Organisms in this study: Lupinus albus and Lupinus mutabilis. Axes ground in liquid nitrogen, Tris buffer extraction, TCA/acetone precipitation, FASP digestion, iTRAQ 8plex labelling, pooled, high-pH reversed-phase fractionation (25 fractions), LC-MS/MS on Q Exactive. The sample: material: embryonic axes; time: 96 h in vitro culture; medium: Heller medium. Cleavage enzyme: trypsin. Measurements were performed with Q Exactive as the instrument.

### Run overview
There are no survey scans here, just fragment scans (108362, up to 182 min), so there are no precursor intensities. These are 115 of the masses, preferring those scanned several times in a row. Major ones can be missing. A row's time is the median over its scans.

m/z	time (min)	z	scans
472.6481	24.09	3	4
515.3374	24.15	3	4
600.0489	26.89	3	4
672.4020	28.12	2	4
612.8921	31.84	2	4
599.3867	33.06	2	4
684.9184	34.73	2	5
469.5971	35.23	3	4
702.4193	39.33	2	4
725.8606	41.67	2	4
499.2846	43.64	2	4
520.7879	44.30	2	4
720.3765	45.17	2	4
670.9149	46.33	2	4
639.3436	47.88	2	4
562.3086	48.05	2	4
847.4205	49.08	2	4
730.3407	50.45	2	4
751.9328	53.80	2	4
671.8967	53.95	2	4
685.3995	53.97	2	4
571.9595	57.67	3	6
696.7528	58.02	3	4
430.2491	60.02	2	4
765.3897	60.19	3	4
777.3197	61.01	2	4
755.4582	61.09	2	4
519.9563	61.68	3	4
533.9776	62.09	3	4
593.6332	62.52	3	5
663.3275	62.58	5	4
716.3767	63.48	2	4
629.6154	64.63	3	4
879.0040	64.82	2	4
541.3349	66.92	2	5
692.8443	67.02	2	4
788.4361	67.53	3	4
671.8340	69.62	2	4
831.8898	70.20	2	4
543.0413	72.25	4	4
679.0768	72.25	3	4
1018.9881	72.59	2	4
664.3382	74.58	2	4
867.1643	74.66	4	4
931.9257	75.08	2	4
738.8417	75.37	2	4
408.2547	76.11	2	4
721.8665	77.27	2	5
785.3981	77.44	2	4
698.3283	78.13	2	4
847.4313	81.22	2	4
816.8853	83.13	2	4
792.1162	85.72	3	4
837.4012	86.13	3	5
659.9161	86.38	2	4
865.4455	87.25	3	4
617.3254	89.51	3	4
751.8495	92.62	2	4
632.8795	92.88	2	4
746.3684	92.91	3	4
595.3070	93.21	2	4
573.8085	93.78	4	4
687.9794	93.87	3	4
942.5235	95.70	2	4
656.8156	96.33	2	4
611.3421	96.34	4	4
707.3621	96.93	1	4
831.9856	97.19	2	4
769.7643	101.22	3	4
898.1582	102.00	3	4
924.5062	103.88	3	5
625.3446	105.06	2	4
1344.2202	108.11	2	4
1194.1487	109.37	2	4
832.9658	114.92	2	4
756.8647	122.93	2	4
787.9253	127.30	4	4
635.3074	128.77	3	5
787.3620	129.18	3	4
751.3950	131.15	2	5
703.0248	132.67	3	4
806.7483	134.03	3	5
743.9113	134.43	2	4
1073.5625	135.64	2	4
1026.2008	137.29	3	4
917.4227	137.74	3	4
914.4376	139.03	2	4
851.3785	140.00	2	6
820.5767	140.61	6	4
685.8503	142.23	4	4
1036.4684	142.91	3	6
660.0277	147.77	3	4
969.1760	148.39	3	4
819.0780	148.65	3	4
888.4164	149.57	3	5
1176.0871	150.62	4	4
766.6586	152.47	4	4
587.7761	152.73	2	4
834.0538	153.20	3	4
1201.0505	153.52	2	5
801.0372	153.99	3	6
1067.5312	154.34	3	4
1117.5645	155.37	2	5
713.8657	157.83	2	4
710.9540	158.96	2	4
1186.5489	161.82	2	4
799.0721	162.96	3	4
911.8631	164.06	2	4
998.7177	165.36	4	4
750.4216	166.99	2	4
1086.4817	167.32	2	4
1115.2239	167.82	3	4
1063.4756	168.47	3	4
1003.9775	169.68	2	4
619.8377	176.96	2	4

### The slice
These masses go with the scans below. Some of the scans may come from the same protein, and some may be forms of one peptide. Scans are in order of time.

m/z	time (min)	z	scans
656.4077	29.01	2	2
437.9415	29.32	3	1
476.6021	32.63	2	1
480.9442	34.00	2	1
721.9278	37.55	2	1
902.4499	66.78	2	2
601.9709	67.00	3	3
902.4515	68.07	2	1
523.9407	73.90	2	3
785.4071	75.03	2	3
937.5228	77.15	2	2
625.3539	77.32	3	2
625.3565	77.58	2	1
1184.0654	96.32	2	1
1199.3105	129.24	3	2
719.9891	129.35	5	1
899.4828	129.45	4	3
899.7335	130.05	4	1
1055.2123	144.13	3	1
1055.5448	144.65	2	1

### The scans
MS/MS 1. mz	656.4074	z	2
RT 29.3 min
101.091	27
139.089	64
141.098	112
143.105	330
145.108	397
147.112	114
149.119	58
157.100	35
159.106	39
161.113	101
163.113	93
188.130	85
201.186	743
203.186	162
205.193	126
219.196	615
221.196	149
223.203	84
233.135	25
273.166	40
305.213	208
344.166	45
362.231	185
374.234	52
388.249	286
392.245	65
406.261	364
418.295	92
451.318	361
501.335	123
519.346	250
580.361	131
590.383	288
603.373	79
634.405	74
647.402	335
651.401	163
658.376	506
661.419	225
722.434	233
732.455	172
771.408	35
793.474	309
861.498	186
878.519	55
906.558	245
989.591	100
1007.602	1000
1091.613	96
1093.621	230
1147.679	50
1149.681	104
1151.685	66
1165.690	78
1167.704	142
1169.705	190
Best match: (+304.21)-TIAAAEK(+304.21)
Estimated confidence: secure
Competing matches: nothing close
From: glutamate-1-semialdehyde 2,1-aminomutase (Lalb_Chr08g0246741, A0A6A5MET8, Lupinus albus)
Peak identities: b_1 (406.261), y_1 (451.318), p-18^2+ (647.402), y_5 (793.474), b_3 (590.383), b_2 (519.346), y_6 (906.558), y_4 (722.434), b_4 (661.419), cleaved tag (305.213), b_6 (861.498), b_5 (732.455), y_3 (651.401), y_2 (580.361), b_2-18 (501.335)

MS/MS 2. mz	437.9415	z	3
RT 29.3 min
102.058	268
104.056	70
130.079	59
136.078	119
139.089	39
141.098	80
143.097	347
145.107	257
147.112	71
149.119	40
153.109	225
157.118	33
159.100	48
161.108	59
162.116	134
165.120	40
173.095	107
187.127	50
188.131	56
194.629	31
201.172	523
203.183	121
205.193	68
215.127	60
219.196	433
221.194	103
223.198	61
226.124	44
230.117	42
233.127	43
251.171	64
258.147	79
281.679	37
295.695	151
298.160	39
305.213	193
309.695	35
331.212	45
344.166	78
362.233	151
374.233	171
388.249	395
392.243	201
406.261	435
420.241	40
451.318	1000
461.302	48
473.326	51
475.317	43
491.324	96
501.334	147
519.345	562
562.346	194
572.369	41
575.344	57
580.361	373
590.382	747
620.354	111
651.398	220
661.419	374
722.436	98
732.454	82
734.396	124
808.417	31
Same neutral mass as scan 1, at another charge and at about the same time. The peaks in common include that scan's b_2, b_3, b_4, b_5, y_1, y_2, y_3 and y_4.
Best match: (+304.21)-TIAAAEK(+304.21)
Estimated confidence: secure
Competing matches: nothing close
From: glutamate-1-semialdehyde 2,1-aminomutase (Lalb_Chr08g0246741, A0A6A5MET8, Lupinus albus)
Peak identities: y_1 (451.318), b_3 (590.382), b_2 (519.345), b_1 (406.261), b_4 (661.419), y_2 (580.361), y_3 (651.398), y_2-18 (562.346), cleaved tag (305.213), b_2-18 (501.334), y_4 (722.436), b_5 (732.454), b_3-18 (572.369), y_2-18^2+ (281.679)

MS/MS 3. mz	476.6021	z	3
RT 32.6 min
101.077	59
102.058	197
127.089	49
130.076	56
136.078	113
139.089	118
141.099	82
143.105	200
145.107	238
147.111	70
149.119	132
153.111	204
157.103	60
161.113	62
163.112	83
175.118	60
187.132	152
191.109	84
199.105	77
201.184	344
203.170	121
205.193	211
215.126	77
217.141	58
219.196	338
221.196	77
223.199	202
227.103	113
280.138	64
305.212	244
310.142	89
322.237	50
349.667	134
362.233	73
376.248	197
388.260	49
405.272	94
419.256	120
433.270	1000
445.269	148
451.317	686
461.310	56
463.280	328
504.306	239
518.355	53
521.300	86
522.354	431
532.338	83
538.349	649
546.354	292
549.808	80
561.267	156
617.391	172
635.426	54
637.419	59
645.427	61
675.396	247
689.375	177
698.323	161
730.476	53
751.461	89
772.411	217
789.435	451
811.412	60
Best match: (+304.21)-GAALLHEEGAR
Estimated confidence: secure
Competing matches: nothing close
From: ribose-phosphate diphosphokinase (Lalb_Chr16g0386111, A0A6A4PBG4, Lupinus albus)
Peak identities: b_2 (433.270), cleaved tag (305.212), b_3 (504.306), b_4 (617.391), y_6 (698.323), y_5 (561.267), y_6^2+ (349.667), a_2 (405.272), b_1 (362.233), y_7 (811.412), y_1 (175.118), b_5 (730.476)

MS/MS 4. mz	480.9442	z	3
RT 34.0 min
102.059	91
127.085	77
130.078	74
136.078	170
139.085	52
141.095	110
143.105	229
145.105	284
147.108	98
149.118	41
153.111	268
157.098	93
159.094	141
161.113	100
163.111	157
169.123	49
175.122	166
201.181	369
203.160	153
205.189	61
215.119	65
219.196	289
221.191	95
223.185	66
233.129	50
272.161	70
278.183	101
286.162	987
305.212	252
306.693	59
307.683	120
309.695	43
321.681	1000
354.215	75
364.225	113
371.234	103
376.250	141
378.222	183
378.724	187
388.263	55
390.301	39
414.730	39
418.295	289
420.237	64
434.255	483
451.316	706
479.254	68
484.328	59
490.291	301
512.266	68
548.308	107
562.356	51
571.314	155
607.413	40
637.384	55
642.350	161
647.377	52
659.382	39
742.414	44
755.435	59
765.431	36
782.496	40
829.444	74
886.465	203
Best match: (+304.21)-IHGSEEIPVR
Estimated confidence: probable
Competing matches: nothing close
From: Putative galacturan 1,4-alpha-galacturonidase (Lalb_Chr13g0299351, A0A6A4PJ89, Lupinus albus)
Peak identities: b_1 (418.295), cleaved tag (305.212), y_8 (886.465), y_1 (175.122), y_3 (371.234), b_2^2+ (278.183), y_3-17 (354.215), y_7 (829.444), y_9^2+ (512.266), b_6^2+ (479.254), b_3^2+ (306.693), y_4 (484.328), y_6 (742.414), a_1 (390.301), b_5^2+ (414.730)

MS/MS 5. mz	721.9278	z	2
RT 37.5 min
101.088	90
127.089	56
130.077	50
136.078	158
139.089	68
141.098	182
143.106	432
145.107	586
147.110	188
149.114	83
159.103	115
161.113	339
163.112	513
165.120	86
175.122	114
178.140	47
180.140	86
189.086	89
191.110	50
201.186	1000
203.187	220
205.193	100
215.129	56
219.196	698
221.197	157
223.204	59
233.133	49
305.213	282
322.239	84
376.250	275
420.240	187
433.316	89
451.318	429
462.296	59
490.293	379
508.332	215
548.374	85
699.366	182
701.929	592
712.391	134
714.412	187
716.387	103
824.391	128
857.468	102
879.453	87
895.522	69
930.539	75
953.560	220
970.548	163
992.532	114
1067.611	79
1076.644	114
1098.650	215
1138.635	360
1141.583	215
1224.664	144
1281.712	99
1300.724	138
Best match: (+304.21)-ANPEYLK(+304.21)
Estimated confidence: probable
Competing matches: nothing close
From: leucine--tRNA ligase (Lalb_Chr07g0177101, A0A6A4Q6S4, Lupinus albus)
Peak identities: y_1 (451.318), b_2 (490.293), cleaved tag (305.213), b_1 (376.250), y_5 (953.560), y_4-17^2+ (420.240), b_4-17 (699.366), imm(Y) (136.078), b_6 (992.532), b_4 (716.387), b_5 (879.453), y_6 (1067.611), a_2 (462.296)

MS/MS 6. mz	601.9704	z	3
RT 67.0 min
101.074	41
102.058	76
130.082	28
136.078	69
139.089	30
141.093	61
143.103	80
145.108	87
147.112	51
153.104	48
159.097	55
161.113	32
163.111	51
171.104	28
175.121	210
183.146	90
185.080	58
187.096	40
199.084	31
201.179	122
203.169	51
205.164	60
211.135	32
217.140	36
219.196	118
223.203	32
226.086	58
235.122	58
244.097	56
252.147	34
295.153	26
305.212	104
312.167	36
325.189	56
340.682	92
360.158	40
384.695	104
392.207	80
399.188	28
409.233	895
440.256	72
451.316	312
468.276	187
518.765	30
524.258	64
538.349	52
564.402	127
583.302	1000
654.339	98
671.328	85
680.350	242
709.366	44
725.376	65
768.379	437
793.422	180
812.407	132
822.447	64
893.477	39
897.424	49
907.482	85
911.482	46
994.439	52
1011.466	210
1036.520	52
Best match: (+304.21)-YDPINEPFDPHR
Estimated confidence: secure
Competing matches: nothing close
From: GrpE protein homolog (Lalb_Chr04g0248181, A0A6A4QKQ3, Lupinus albus)
Peak identities: b_2 (583.302), y_3 (409.233), y_6 (768.379), b_3 (680.350), y_8 (1011.466), y_1 (175.121), b_1 (468.276), cleaved tag (305.212), y_6^2+ (384.695), b_5 (907.482), y_5 (671.328), y_3-17 (392.207), imm(Y) (136.078), y_4 (524.258), internal PIN (325.189), b_6 (1036.520), y_8-17 (994.439), y_7 (897.424), internal PFD (360.158), y_2-17 (295.153)

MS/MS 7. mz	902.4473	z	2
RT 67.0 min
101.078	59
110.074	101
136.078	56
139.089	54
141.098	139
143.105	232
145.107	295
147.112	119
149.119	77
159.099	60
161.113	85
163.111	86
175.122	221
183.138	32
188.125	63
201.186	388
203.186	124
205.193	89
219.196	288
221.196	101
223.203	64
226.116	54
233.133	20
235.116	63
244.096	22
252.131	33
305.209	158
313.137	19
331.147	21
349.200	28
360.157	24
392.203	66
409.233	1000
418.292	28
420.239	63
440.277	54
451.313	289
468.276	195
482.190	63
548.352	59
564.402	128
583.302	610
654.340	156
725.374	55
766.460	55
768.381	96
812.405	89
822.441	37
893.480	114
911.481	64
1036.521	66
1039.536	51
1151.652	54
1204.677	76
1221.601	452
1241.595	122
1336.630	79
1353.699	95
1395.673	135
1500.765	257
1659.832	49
Same neutral mass as scan 6, at another charge and at about the same time. Shared peaks include that scan's b_1, b_2, b_6, y_3 and y_6.
Best match: (+304.21)-YDPINEPFDPHR
Estimated confidence: probable
Competing matches: nothing close
From: GrpE protein homolog (Lalb_Chr04g0248181, A0A6A4QKQ3, Lupinus albus)
Peak identities: y_3 (409.233), b_2 (583.302), y_10 (1221.601), b_1 (468.276), b_9 (1395.673), y_6 (768.381), y_11 (1336.630), y_3-17 (392.203), b_6 (1036.521), imm(Y) (136.078), a_1 (440.277), internal PFD (360.157)

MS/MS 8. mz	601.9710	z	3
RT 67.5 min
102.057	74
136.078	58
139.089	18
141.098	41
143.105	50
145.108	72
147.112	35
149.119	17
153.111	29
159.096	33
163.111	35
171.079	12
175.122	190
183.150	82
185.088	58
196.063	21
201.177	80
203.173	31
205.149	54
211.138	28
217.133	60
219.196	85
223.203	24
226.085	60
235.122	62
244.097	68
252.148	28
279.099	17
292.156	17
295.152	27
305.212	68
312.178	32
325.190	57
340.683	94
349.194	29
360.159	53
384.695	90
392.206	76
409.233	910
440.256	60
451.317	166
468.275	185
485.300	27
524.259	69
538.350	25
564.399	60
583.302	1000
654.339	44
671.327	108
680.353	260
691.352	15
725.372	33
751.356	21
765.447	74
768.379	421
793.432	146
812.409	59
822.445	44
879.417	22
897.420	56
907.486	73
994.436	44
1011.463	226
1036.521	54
Same precursor as scan 6. The peaks in common include scan 6's y_1, y_3, y_4, y_5, y_6, y_6^2+, y_7 and y_8.
Best match: (+304.21)-YDPINEPFDPHR
Estimated confidence: secure
Competing matches: nothing close
From: GrpE protein homolog (Lalb_Chr04g0248181, A0A6A4QKQ3, Lupinus albus)
Peak identities: b_2 (583.302), y_3 (409.233), y_6 (768.379), b_3 (680.353), y_8 (1011.463), y_1 (175.122), b_1 (468.275), b_4 (793.432), y_5 (671.327), y_6^2+ (384.695), y_3-17 (392.206), a_4 (765.447), b_5 (907.486), y_4 (524.259), cleaved tag (305.212), imm(Y) (136.078), internal PIN (325.190), y_7 (897.420), b_6 (1036.521), internal PFD (360.159), y_8-17 (994.436), y_2 (312.178), y_2-17 (295.152), y_7-18 (879.417), y_6-17 (751.356)

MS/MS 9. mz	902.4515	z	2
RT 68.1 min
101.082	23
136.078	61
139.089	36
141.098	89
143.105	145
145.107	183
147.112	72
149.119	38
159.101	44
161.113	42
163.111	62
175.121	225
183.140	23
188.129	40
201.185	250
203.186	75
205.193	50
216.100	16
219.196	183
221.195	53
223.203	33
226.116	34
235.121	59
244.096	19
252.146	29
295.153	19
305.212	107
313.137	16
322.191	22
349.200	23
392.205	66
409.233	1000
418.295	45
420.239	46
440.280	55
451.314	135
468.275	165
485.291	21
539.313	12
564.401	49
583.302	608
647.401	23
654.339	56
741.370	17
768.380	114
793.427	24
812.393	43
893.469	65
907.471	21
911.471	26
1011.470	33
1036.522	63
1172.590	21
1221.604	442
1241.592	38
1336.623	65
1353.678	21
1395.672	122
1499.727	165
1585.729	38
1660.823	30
Same neutral mass as scan 6, at another charge. Shared peaks include scan 6's b_1, b_2, b_5, b_6, y_1, y_3, y_6 and y_8.
Best match: (+304.21)-YDPINEPFDPHR
Estimated confidence: secure
Competing matches: nothing close
From: GrpE protein homolog (Lalb_Chr04g0248181, A0A6A4QKQ3, Lupinus albus)
Peak identities: y_3 (409.233), b_2 (583.302), y_10 (1221.604), y_1 (175.121), b_1 (468.275), b_9 (1395.672), y_6 (768.380), cleaved tag (305.212), y_3-17 (392.205), y_11 (1336.623), b_6 (1036.522), imm(Y) (136.078), a_1 (440.280), y_8 (1011.470), b_4 (793.427), b_5 (907.471), y_2-17 (295.153)

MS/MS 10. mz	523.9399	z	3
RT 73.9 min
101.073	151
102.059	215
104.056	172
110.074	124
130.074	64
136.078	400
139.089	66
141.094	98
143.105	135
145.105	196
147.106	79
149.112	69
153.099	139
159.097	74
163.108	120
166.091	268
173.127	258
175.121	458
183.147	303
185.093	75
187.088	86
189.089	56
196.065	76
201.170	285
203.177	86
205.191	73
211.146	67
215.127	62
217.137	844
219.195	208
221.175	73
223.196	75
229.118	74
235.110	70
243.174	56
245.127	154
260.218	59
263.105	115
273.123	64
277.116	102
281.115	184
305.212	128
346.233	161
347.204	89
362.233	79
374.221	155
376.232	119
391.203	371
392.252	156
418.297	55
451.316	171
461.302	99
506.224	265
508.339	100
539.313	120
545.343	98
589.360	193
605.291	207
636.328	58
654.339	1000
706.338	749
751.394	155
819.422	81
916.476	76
Best match: (+304.21)-SFDPITVDTDR
Estimated confidence: secure
Competing matches: nothing close
From: Protein disulfide-isomerase (Lalb_Chr24g0394621, A0A6A4N689, Lupinus albus)
Peak identities: b_3 (654.339), y_6 (706.338), y_1 (175.121), y_4 (506.224), y_5 (605.291), b_4 (751.394), cleaved tag (305.212), b_2 (539.313), y_7 (819.422), y_8 (916.476), y_2-17 (273.123), b_3-18 (636.328)

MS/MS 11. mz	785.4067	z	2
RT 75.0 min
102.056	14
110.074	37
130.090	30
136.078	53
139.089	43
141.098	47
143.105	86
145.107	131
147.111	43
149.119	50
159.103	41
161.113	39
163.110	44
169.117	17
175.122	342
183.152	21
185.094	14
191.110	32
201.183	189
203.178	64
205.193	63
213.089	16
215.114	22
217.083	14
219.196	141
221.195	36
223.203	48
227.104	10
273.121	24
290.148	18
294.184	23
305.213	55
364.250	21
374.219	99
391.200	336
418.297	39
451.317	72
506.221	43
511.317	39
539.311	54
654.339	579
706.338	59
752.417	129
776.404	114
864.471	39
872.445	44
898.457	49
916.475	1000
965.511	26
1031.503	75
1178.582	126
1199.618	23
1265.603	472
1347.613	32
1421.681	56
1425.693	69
Same neutral mass as scan 10, at another charge. The peaks in common include scan 10's b_2, b_3, y_1, y_4, y_6 and y_8.
Best match: (+304.21)-SFDPITVDTDR
Estimated confidence: secure
Competing matches: nothing close
From: Protein disulfide-isomerase (Lalb_Chr24g0394621, A0A6A4N689, Lupinus albus)
Peak identities: y_8 (916.475), b_3 (654.339), y_1 (175.122), y_3 (391.200), y_10 (1178.582), p-18^2+ (776.404), y_9 (1031.503), y_6 (706.338), cleaved tag (305.213), b_2 (539.311), y_8-18 (898.457), y_4 (506.221), a_2 (511.317), b_5 (864.471), b_6 (965.511), y_2-17 (273.121), a_1 (364.250), y_2 (290.148), internal DP (213.089), internal DP-28 (185.094), internal DT (217.083)

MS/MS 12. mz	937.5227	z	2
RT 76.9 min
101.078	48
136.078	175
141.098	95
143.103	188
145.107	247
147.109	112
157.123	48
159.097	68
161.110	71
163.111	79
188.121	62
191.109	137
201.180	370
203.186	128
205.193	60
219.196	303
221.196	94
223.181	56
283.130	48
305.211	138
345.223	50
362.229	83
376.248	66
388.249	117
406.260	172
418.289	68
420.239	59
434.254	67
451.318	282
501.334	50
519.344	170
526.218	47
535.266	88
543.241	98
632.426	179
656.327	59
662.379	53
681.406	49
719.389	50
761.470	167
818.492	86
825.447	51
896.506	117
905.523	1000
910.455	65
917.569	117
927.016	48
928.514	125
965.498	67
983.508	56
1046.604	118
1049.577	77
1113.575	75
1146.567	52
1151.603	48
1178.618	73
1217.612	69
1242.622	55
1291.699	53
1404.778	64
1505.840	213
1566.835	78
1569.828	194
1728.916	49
Best match: (+304.21)-TLLEGVEM(+15.99)TEK(+304.21)
Estimated confidence: secure
Competing matches: nothing close
From: GrpE protein homolog (Lalb_Chr04g0248181, A0A6A4QKQ3, Lupinus albus)
Peak identities: p-64^2+ (905.523), y_1 (451.318), b_3 (632.426), b_1 (406.260), b_2 (519.344), b_4 (761.470), cleaved tag (305.211), p-18^2+ (928.514), b_7 (1046.604), b_6 (917.569), b_5 (818.492), y_7-64 (1049.577), y_7 (1113.575), y_8-64 (1178.618), y_8 (1242.622), y_9-64 (1291.699), b_2-18 (501.334), y_3 (681.406)

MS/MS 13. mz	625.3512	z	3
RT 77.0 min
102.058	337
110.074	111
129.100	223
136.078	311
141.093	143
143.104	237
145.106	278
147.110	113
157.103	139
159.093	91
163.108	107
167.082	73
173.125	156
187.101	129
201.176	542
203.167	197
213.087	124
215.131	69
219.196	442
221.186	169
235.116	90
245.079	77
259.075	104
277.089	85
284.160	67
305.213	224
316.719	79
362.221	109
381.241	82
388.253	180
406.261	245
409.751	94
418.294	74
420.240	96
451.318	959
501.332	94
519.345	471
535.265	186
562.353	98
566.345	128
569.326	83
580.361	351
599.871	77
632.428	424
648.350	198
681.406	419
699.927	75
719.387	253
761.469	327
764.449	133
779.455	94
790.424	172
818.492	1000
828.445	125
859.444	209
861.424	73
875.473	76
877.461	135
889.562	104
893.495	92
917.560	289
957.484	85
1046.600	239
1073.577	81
Same neutral mass as scan 12, at another charge and at about the same time. Shared peaks include that scan's b_2, b_3, b_4, b_5, b_6, b_7, y_1 and y_3.
Best match: (+304.21)-TLLEGVEM(+15.99)TEK(+304.21)
Estimated confidence: secure
Competing matches: nothing close
From: GrpE protein homolog (Lalb_Chr04g0248181, A0A6A4QKQ3, Lupinus albus)
Peak identities: b_5 (818.492), y_1 (451.318), b_2 (519.345), b_3 (632.428), y_3 (681.406), y_2 (580.361), b_4 (761.469), b_6 (917.560), b_1 (406.261), b_7 (1046.600), cleaved tag (305.213), y_4-64 (764.449), y_4 (828.445), a_6 (889.562), y_2-18 (562.353), b_2-18 (501.332), y_5 (957.484)

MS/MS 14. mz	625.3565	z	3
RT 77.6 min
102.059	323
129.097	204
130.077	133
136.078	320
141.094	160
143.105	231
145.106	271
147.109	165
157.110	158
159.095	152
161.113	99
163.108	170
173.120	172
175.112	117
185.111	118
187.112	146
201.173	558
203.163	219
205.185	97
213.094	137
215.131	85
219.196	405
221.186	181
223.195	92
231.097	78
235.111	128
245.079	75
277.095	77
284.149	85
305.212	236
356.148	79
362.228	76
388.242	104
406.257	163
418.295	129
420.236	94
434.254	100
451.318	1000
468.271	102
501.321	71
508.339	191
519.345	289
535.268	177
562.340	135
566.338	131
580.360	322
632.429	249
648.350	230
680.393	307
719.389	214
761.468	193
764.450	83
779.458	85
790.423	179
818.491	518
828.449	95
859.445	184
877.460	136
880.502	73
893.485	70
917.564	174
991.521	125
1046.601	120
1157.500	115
The same precursor as scan 13. Shared peaks include scan 13's b_3, b_4, b_5, b_6, b_7, y_1, y_2 and y_4.
Best match: (+304.21)-TLLEGVEM(+15.99)TEK(+304.21)
Estimated confidence: probable
Competing matches: nothing close
From: GrpE protein homolog (Lalb_Chr04g0248181, A0A6A4QKQ3, Lupinus albus)
Peak identities: y_1 (451.318), b_5 (818.491), y_2 (580.360), b_2 (519.345), b_3 (632.429), cleaved tag (305.212), b_4 (761.468), b_6 (917.564), b_1 (406.257), b_7 (1046.601), y_4 (828.449), y_4-64 (764.450), y_5-64 (893.485)

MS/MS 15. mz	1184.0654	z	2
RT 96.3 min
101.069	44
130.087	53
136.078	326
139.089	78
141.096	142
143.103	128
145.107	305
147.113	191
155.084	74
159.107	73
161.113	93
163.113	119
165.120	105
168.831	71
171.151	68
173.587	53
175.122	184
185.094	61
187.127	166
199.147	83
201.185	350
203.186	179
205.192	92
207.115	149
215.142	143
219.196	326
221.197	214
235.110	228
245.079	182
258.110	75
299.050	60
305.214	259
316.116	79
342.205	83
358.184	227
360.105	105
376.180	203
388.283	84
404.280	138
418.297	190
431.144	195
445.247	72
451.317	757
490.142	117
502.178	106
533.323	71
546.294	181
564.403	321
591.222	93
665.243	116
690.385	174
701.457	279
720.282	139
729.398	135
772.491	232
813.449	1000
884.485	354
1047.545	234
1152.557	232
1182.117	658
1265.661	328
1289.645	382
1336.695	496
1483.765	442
Best match: unidentified

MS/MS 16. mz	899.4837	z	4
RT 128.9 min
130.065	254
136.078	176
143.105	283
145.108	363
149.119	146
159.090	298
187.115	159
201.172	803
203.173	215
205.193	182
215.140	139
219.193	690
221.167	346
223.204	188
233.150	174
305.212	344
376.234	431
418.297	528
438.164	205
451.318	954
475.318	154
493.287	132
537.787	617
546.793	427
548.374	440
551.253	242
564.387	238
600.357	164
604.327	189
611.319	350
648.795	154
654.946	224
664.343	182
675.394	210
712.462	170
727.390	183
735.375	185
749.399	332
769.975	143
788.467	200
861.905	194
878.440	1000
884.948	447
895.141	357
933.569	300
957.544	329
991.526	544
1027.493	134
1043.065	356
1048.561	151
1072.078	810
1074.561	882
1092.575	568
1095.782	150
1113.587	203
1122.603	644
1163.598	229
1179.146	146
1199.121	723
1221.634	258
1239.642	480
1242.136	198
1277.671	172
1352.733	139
Best match: (+304.21)-ISEDEITFLTGGDDPYNDNVVLK(+304.21)K(+304.21)
Estimated confidence: secure
Competing matches: nothing close
From: fructokinase (LLUT_LOCUS34290, A0AAV1YH12, Lupinus luteus)
Peak identities: b_5 (878.440), y_1 (451.318), b_7-18 (1074.561), b_7 (1092.575), b_6 (991.526), b_1 (418.297), b_8 (1239.642), y_13^2+ (1043.065), cleaved tag (305.212), b_4 (749.399), b_8-18 (1221.634), y_6^2+ (654.946), y_15-17^2+ (1113.587), imm(Y) (136.078), y_7^2+ (712.462), y_4 (1095.782), b_9 (1352.733)

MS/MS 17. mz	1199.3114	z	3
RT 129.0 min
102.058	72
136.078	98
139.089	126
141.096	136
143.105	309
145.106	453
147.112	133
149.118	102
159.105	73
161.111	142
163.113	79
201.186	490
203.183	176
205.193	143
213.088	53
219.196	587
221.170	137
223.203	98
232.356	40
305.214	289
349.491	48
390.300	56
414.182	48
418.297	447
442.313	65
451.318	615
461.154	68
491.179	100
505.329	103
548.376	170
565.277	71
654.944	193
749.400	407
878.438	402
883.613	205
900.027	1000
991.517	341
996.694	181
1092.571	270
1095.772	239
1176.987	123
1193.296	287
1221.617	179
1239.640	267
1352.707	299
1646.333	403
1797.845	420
Relative to scan 16, this peptide measures about 1.01 Da heavier. The peaks in common include that scan's b_5, b_6, b_7, b_8, b_9, y_1, y_4 and y_6^2+.
Best match: (+304.21)-ISEDEITFLTGGDDPYN(+0.98)DNVVLK(+304.21)K(+304.21)
Estimated confidence: favoured
Competing matches: (+304.21)-ISEDEITFLTGGDDPYNDN(+0.98)VVLK(+304.21)K(+304.21) (outside chance)
From: fructokinase (LLUT_LOCUS34290, A0AAV1YH12, Lupinus luteus)
Peak identities for the leading candidate: y_10^2+ (900.027), y_1 (451.318), b_1 (418.297), b_14 (1797.845), b_4 (749.400), b_5 (878.438), b_6 (991.517), b_9 (1352.707), cleaved tag (305.214), p-18^3+ (1193.296), b_7 (1092.571), b_8 (1239.640), y_4 (1095.772), y_2 (883.613), y_6^2+ (654.944), y_3 (996.694), b_8-18 (1221.617), b_2 (505.329), internal DDPY (491.179), imm(Y) (136.078), internal SEDE (461.154), y_2^2+ (442.313), a_1 (390.300), internal DP (213.088)

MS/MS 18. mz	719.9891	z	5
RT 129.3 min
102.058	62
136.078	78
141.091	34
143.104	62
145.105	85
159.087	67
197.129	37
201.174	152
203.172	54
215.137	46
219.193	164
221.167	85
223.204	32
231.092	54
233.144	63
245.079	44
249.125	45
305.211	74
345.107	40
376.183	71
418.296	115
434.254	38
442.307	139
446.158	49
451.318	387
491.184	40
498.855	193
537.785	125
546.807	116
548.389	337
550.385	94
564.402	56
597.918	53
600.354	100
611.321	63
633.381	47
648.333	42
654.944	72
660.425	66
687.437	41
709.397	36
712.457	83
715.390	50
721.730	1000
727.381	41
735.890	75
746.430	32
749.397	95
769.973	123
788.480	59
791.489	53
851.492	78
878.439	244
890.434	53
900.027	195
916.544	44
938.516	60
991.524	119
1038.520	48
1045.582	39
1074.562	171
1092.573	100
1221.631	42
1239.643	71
Relative to scan 16, this peptide measures about 1.00 Da heavier. The peaks in common include that scan's b_4, b_5, b_6, b_7, b_8, y_1, y_6^2+ and y_7^2+.
Best match: (+304.21)-ISEDEITFLTGGDDPYN(+0.98)DNVVLK(+304.21)K(+304.21)
Estimated confidence: probable
Competing matches: nothing close
From: fructokinase (LLUT_LOCUS34290, A0AAV1YH12, Lupinus luteus)
Peak identities: y_1 (451.318), y_4^2+ (548.389), b_5 (878.439), y_10^2+ (900.027), y_3^2+ (498.855), b_7-18 (1074.562), y_8^2+ (769.973), b_6 (991.524), b_1 (418.296), y_10^3+ (600.354), b_7 (1092.573), b_4 (749.397), y_7^2+ (712.457), cleaved tag (305.211), y_6^2+ (654.944), b_8 (1239.643), y_5^2+ (597.918), internal IT (215.137), internal TF (249.125), internal ED (245.079), b_8-18 (1221.631), internal N(+0.98)DN (345.107), internal IT-18 (197.129)

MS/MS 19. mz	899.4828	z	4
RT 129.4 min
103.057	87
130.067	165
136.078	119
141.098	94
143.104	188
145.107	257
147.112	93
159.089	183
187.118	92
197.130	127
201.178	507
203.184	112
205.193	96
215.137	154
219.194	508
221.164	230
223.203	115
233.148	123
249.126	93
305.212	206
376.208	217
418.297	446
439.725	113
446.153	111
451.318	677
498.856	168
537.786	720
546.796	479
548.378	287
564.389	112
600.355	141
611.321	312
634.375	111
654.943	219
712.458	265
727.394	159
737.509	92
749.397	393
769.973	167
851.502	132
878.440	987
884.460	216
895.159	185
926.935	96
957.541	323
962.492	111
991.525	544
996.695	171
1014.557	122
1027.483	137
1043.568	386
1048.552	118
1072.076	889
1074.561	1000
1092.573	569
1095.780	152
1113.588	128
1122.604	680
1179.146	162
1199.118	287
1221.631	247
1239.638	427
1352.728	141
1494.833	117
Same precursor as scan 16. Shared peaks include scan 16's b_6, b_7, b_8, b_9, y_1, y_4, y_6^2+ and y_7^2+.
Best match: (+304.21)-ISEDEITFLTGGDDPYNDNVVLK(+304.21)K(+304.21)
Estimated confidence: probable
Competing matches: nothing close
From: fructokinase (LLUT_LOCUS34290, A0AAV1YH12, Lupinus luteus)
Peak identities: b_7-18 (1074.561), b_5 (878.440), y_1 (451.318), b_7 (1092.573), b_6 (991.525), b_1 (418.297), b_8 (1239.638), b_4 (749.397), y_7^2+ (712.458), b_8-18 (1221.631), y_6^2+ (654.943), cleaved tag (305.212), y_3 (996.695), y_3^2+ (498.856), internal IT (215.137), y_4 (1095.780), b_9 (1352.728), y_15-17^2+ (1113.588), internal IT-18 (197.130), y_12^2+ (1014.557), imm(Y) (136.078), b_3 (634.375)

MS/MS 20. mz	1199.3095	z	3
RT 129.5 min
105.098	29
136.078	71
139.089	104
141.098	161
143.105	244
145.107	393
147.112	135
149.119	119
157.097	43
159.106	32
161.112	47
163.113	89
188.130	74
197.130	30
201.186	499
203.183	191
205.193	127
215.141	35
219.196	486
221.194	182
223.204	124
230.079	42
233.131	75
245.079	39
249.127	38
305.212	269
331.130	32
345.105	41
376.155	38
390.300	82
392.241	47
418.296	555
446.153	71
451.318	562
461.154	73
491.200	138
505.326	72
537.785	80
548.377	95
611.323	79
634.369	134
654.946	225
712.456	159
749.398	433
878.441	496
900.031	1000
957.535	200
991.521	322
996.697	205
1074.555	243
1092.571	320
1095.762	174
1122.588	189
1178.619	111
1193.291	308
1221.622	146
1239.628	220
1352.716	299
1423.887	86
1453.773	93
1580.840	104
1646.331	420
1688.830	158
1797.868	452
The same neutral mass as scan 18, at another charge and at about the same time. Shared peaks include that scan's b_5, b_6, b_7, b_8, y_1, y_6^2+, y_7^2+ and y_10^2+.
Best match: (+304.21)-ISEDEITFLTGGDDPYN(+0.98)DNVVLK(+304.21)K(+304.21)
Estimated confidence: secure
Competing matches: nothing close
From: fructokinase (LLUT_LOCUS34290, A0AAV1YH12, Lupinus luteus)
Peak identities: y_10^2+ (900.031), y_1 (451.318), b_1 (418.296), b_5 (878.441), b_14 (1797.868), b_4 (749.398), b_6 (991.521), b_7 (1092.571), p-18^3+ (1193.291), b_9 (1352.716), cleaved tag (305.212), b_7-18 (1074.555), y_6^2+ (654.946), b_8 (1239.628), y_3 (996.697), y_11^2+ (957.535), y_15^2+ (1122.588), y_4 (1095.762), y_7^2+ (712.456), b_8-18 (1221.622), b_3 (634.369), b_10 (1453.773), y_7 (1423.887), a_1 (390.300), b_2 (505.326), imm(Y) (136.078), internal N(+0.98)DN (345.105)

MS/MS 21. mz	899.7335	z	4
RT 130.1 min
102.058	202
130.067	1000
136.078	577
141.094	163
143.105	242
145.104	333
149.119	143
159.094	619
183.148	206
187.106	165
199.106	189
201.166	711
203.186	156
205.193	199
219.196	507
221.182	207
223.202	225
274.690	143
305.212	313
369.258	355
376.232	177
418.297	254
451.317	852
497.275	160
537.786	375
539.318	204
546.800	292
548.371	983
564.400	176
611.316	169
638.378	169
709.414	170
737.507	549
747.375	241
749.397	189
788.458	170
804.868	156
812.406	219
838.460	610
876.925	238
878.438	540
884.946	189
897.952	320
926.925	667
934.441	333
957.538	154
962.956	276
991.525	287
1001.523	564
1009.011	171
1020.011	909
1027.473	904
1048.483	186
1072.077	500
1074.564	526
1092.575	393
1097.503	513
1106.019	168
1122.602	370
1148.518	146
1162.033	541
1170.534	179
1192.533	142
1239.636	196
Best match: (+304.21)-ISEDEITFLTGGDDPYNDN(+0.98)VVLK(+304.21)K(+304.21)
Estimated confidence: uncertain
Competing matches: (+304.21)-ISEDEITFLTGGDDPYN(+0.98)DNVVLK(+304.21)K(+304.21) (uncertain)
Localization is not certain.
From: fructokinase (LLUT_LOCUS34290, A0AAV1YH12, Lupinus luteus), if the peptide is right
Peak identities for the leading candidate: y_1 (451.317), imm(Y) (136.078), b_5 (878.438), b_7-18 (1074.564), y_14^2+ (1072.077), b_7 (1092.575), y_15^2+ (1122.602), cleaved tag (305.212), b_6 (991.525), b_1 (418.297), b_8 (1239.636), b_4 (749.397), y_11^2+ (957.538)

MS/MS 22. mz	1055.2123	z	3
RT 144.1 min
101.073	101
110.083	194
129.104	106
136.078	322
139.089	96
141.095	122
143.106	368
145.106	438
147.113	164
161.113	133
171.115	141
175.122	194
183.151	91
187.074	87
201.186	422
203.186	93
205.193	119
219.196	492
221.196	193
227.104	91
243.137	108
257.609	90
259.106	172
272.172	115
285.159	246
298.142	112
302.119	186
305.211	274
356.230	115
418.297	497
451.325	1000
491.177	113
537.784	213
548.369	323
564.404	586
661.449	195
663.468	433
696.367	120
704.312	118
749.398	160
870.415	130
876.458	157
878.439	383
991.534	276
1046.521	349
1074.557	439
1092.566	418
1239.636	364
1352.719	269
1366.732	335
Best match: (+304.21)-ISEDEITFLTGGDDPYN(+0.98)DNVVLK(+304.21)
Estimated confidence: uncertain
Competing matches: (+304.21)-ISEDEITFLTGGDDPYNDN(+0.98)VVLK(+304.21) (outside chance); (+304.21)-ISEDEITFLTGGDDPYNDNVVLK(+304.21) isolated at M+1 (outside chance)
The 1 Da shift has two readings: isotope or deamidation.
From: fructokinase (LLUT_LOCUS34290, A0AAV1YH12, Lupinus luteus)
Peak identities for the leading candidate: y_1 (451.325), y_2 (564.404), b_1 (418.297), b_7-18 (1074.557), y_3 (663.468), b_7 (1092.566), b_5 (878.439), b_8 (1239.636), y_9 (1366.732), imm(Y) (136.078), b_6 (991.534), cleaved tag (305.211), b_9 (1352.719), b_4 (749.398), internal DDPY (491.177)

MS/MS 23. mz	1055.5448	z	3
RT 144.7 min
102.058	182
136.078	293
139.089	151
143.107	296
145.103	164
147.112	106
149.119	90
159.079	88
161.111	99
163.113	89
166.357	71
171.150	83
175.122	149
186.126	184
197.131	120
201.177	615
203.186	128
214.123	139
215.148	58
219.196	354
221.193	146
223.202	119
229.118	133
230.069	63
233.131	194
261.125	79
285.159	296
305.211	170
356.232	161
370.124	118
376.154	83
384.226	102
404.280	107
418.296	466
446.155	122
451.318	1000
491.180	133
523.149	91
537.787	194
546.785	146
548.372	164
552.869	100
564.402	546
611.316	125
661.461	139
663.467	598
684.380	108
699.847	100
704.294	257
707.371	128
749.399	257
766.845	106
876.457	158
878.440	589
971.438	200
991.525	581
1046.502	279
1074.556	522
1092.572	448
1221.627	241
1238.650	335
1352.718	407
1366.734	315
Best match: (+304.21)-ISEDEITFLTGGDDPYN(+0.98)DNVVLK(+304.21) isolated at M+1
Estimated confidence: uncertain
Competing matches: (+304.21)-ISEDEITFLTGGDDPYNDN(+0.98)VVLK(+304.21) isolated at M+1 (outside chance); (+304.21)-ISEDEITFLTGGDDPYNDNVVLK(+304.21) isolated at M+2 (outside chance)
The 1 Da shift has two readings: isotope or deamidation.
From: fructokinase (LLUT_LOCUS34290, A0AAV1YH12, Lupinus luteus)
Peak identities for the leading candidate: y_1 (451.318), y_3 (663.467), b_5 (878.440), b_6 (991.525), y_2 (564.402), b_7-18 (1074.556), b_1 (418.296), b_7 (1092.572), b_9 (1352.718), b_4 (749.399), b_8-18 (1221.627), cleaved tag (305.211), internal DDPY (491.180), internal PY (261.125)

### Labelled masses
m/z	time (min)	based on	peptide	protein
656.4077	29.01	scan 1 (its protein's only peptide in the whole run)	(+304.21)-TIAAAEK(+304.21)	glutamate-1-semialdehyde 2,1-aminomutase (A0A6A5MET8) (rests on one peptide)
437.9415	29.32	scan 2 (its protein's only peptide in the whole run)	(+304.21)-TIAAAEK(+304.21)	glutamate-1-semialdehyde 2,1-aminomutase (A0A6A5MET8) (rests on one peptide)
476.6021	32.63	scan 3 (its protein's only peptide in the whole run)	(+304.21)-GAALLHEEGAR	ribose-phosphate diphosphokinase (A0A6A4PBG4) (rests on one peptide)
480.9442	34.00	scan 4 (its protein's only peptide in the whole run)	(+304.21)-IHGSEEIPVR	Putative galacturan 1,4-alpha-galacturonidase (A0A6A4PJ89) (rests on one peptide)
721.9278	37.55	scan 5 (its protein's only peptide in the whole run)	(+304.21)-ANPEYLK(+304.21)	leucine--tRNA ligase (A0A6A4Q6S4) (rests on one peptide)
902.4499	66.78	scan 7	(+304.21)-YDPINEPFDPHR	GrpE protein homolog (A0A6A4QKQ3)
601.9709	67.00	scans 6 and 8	(+304.21)-YDPINEPFDPHR	GrpE protein homolog (A0A6A4QKQ3)
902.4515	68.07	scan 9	(+304.21)-YDPINEPFDPHR	GrpE protein homolog (A0A6A4QKQ3)
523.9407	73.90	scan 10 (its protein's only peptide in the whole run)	(+304.21)-SFDPITVDTDR	Protein disulfide-isomerase (A0A6A4N689) (rests on one peptide)
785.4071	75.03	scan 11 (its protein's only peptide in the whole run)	(+304.21)-SFDPITVDTDR	Protein disulfide-isomerase (A0A6A4N689) (rests on one peptide)
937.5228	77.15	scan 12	(+304.21)-TLLEGVEM(+15.99)TEK(+304.21)	GrpE protein homolog (A0A6A4QKQ3)
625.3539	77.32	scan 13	(+304.21)-TLLEGVEM(+15.99)TEK(+304.21)	GrpE protein homolog (A0A6A4QKQ3)
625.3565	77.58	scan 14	(+304.21)-TLLEGVEM(+15.99)TEK(+304.21)	GrpE protein homolog (A0A6A4QKQ3)
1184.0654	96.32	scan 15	unknown	-
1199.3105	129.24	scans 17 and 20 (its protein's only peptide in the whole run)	(+304.21)-ISEDEITFLTGGDDPYN(+0.98)DNVVLK(+304.21)K(+304.21)	fructokinase (A0AAV1YH12) (rests on one peptide)
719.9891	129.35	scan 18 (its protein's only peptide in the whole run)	(+304.21)-ISEDEITFLTGGDDPYN(+0.98)DNVVLK(+304.21)K(+304.21)	fructokinase (A0AAV1YH12) (rests on one peptide)
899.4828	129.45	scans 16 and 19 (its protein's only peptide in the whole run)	(+304.21)-ISEDEITFLTGGDDPYNDNVVLK(+304.21)K(+304.21)	fructokinase (A0AAV1YH12) (rests on one peptide)
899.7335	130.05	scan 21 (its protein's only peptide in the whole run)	(+304.21)-ISEDEITFLTGGDDPYNDN(+0.98)VVLK(+304.21)K(+304.21) (only a guess)	fructokinase (A0AAV1YH12), if the peptide is right (rests on one peptide)
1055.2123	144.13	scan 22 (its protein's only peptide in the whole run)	(+304.21)-ISEDEITFLTGGDDPYN(+0.98)DNVVLK(+304.21) (uncertain)	fructokinase (A0AAV1YH12) (rests on one peptide)
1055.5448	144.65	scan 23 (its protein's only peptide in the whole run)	(+304.21)-ISEDEITFLTGGDDPYN(+0.98)DNVVLK(+304.21) isolated at M+1 (uncertain)	fructokinase (A0AAV1YH12) (rests on one peptide)

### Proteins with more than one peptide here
- Scans 6, 7, 8, 9, 12, 13 and 14: 2 peptides of GrpE protein homolog (Lalb_Chr04g0248181, A0A6A4QKQ3, Lupinus albus). These scans cover residues 252-262 and 276-287 of its 337 residues.
- Scans 16, 17, 18, 19, 20, 22 and 23: 2 peptides of fructokinase (LLUT_LOCUS34290, A0AAV1YH12, Lupinus luteus). These scans cover residues 209-232 of its 339 residues. Scan 21 may belong here too.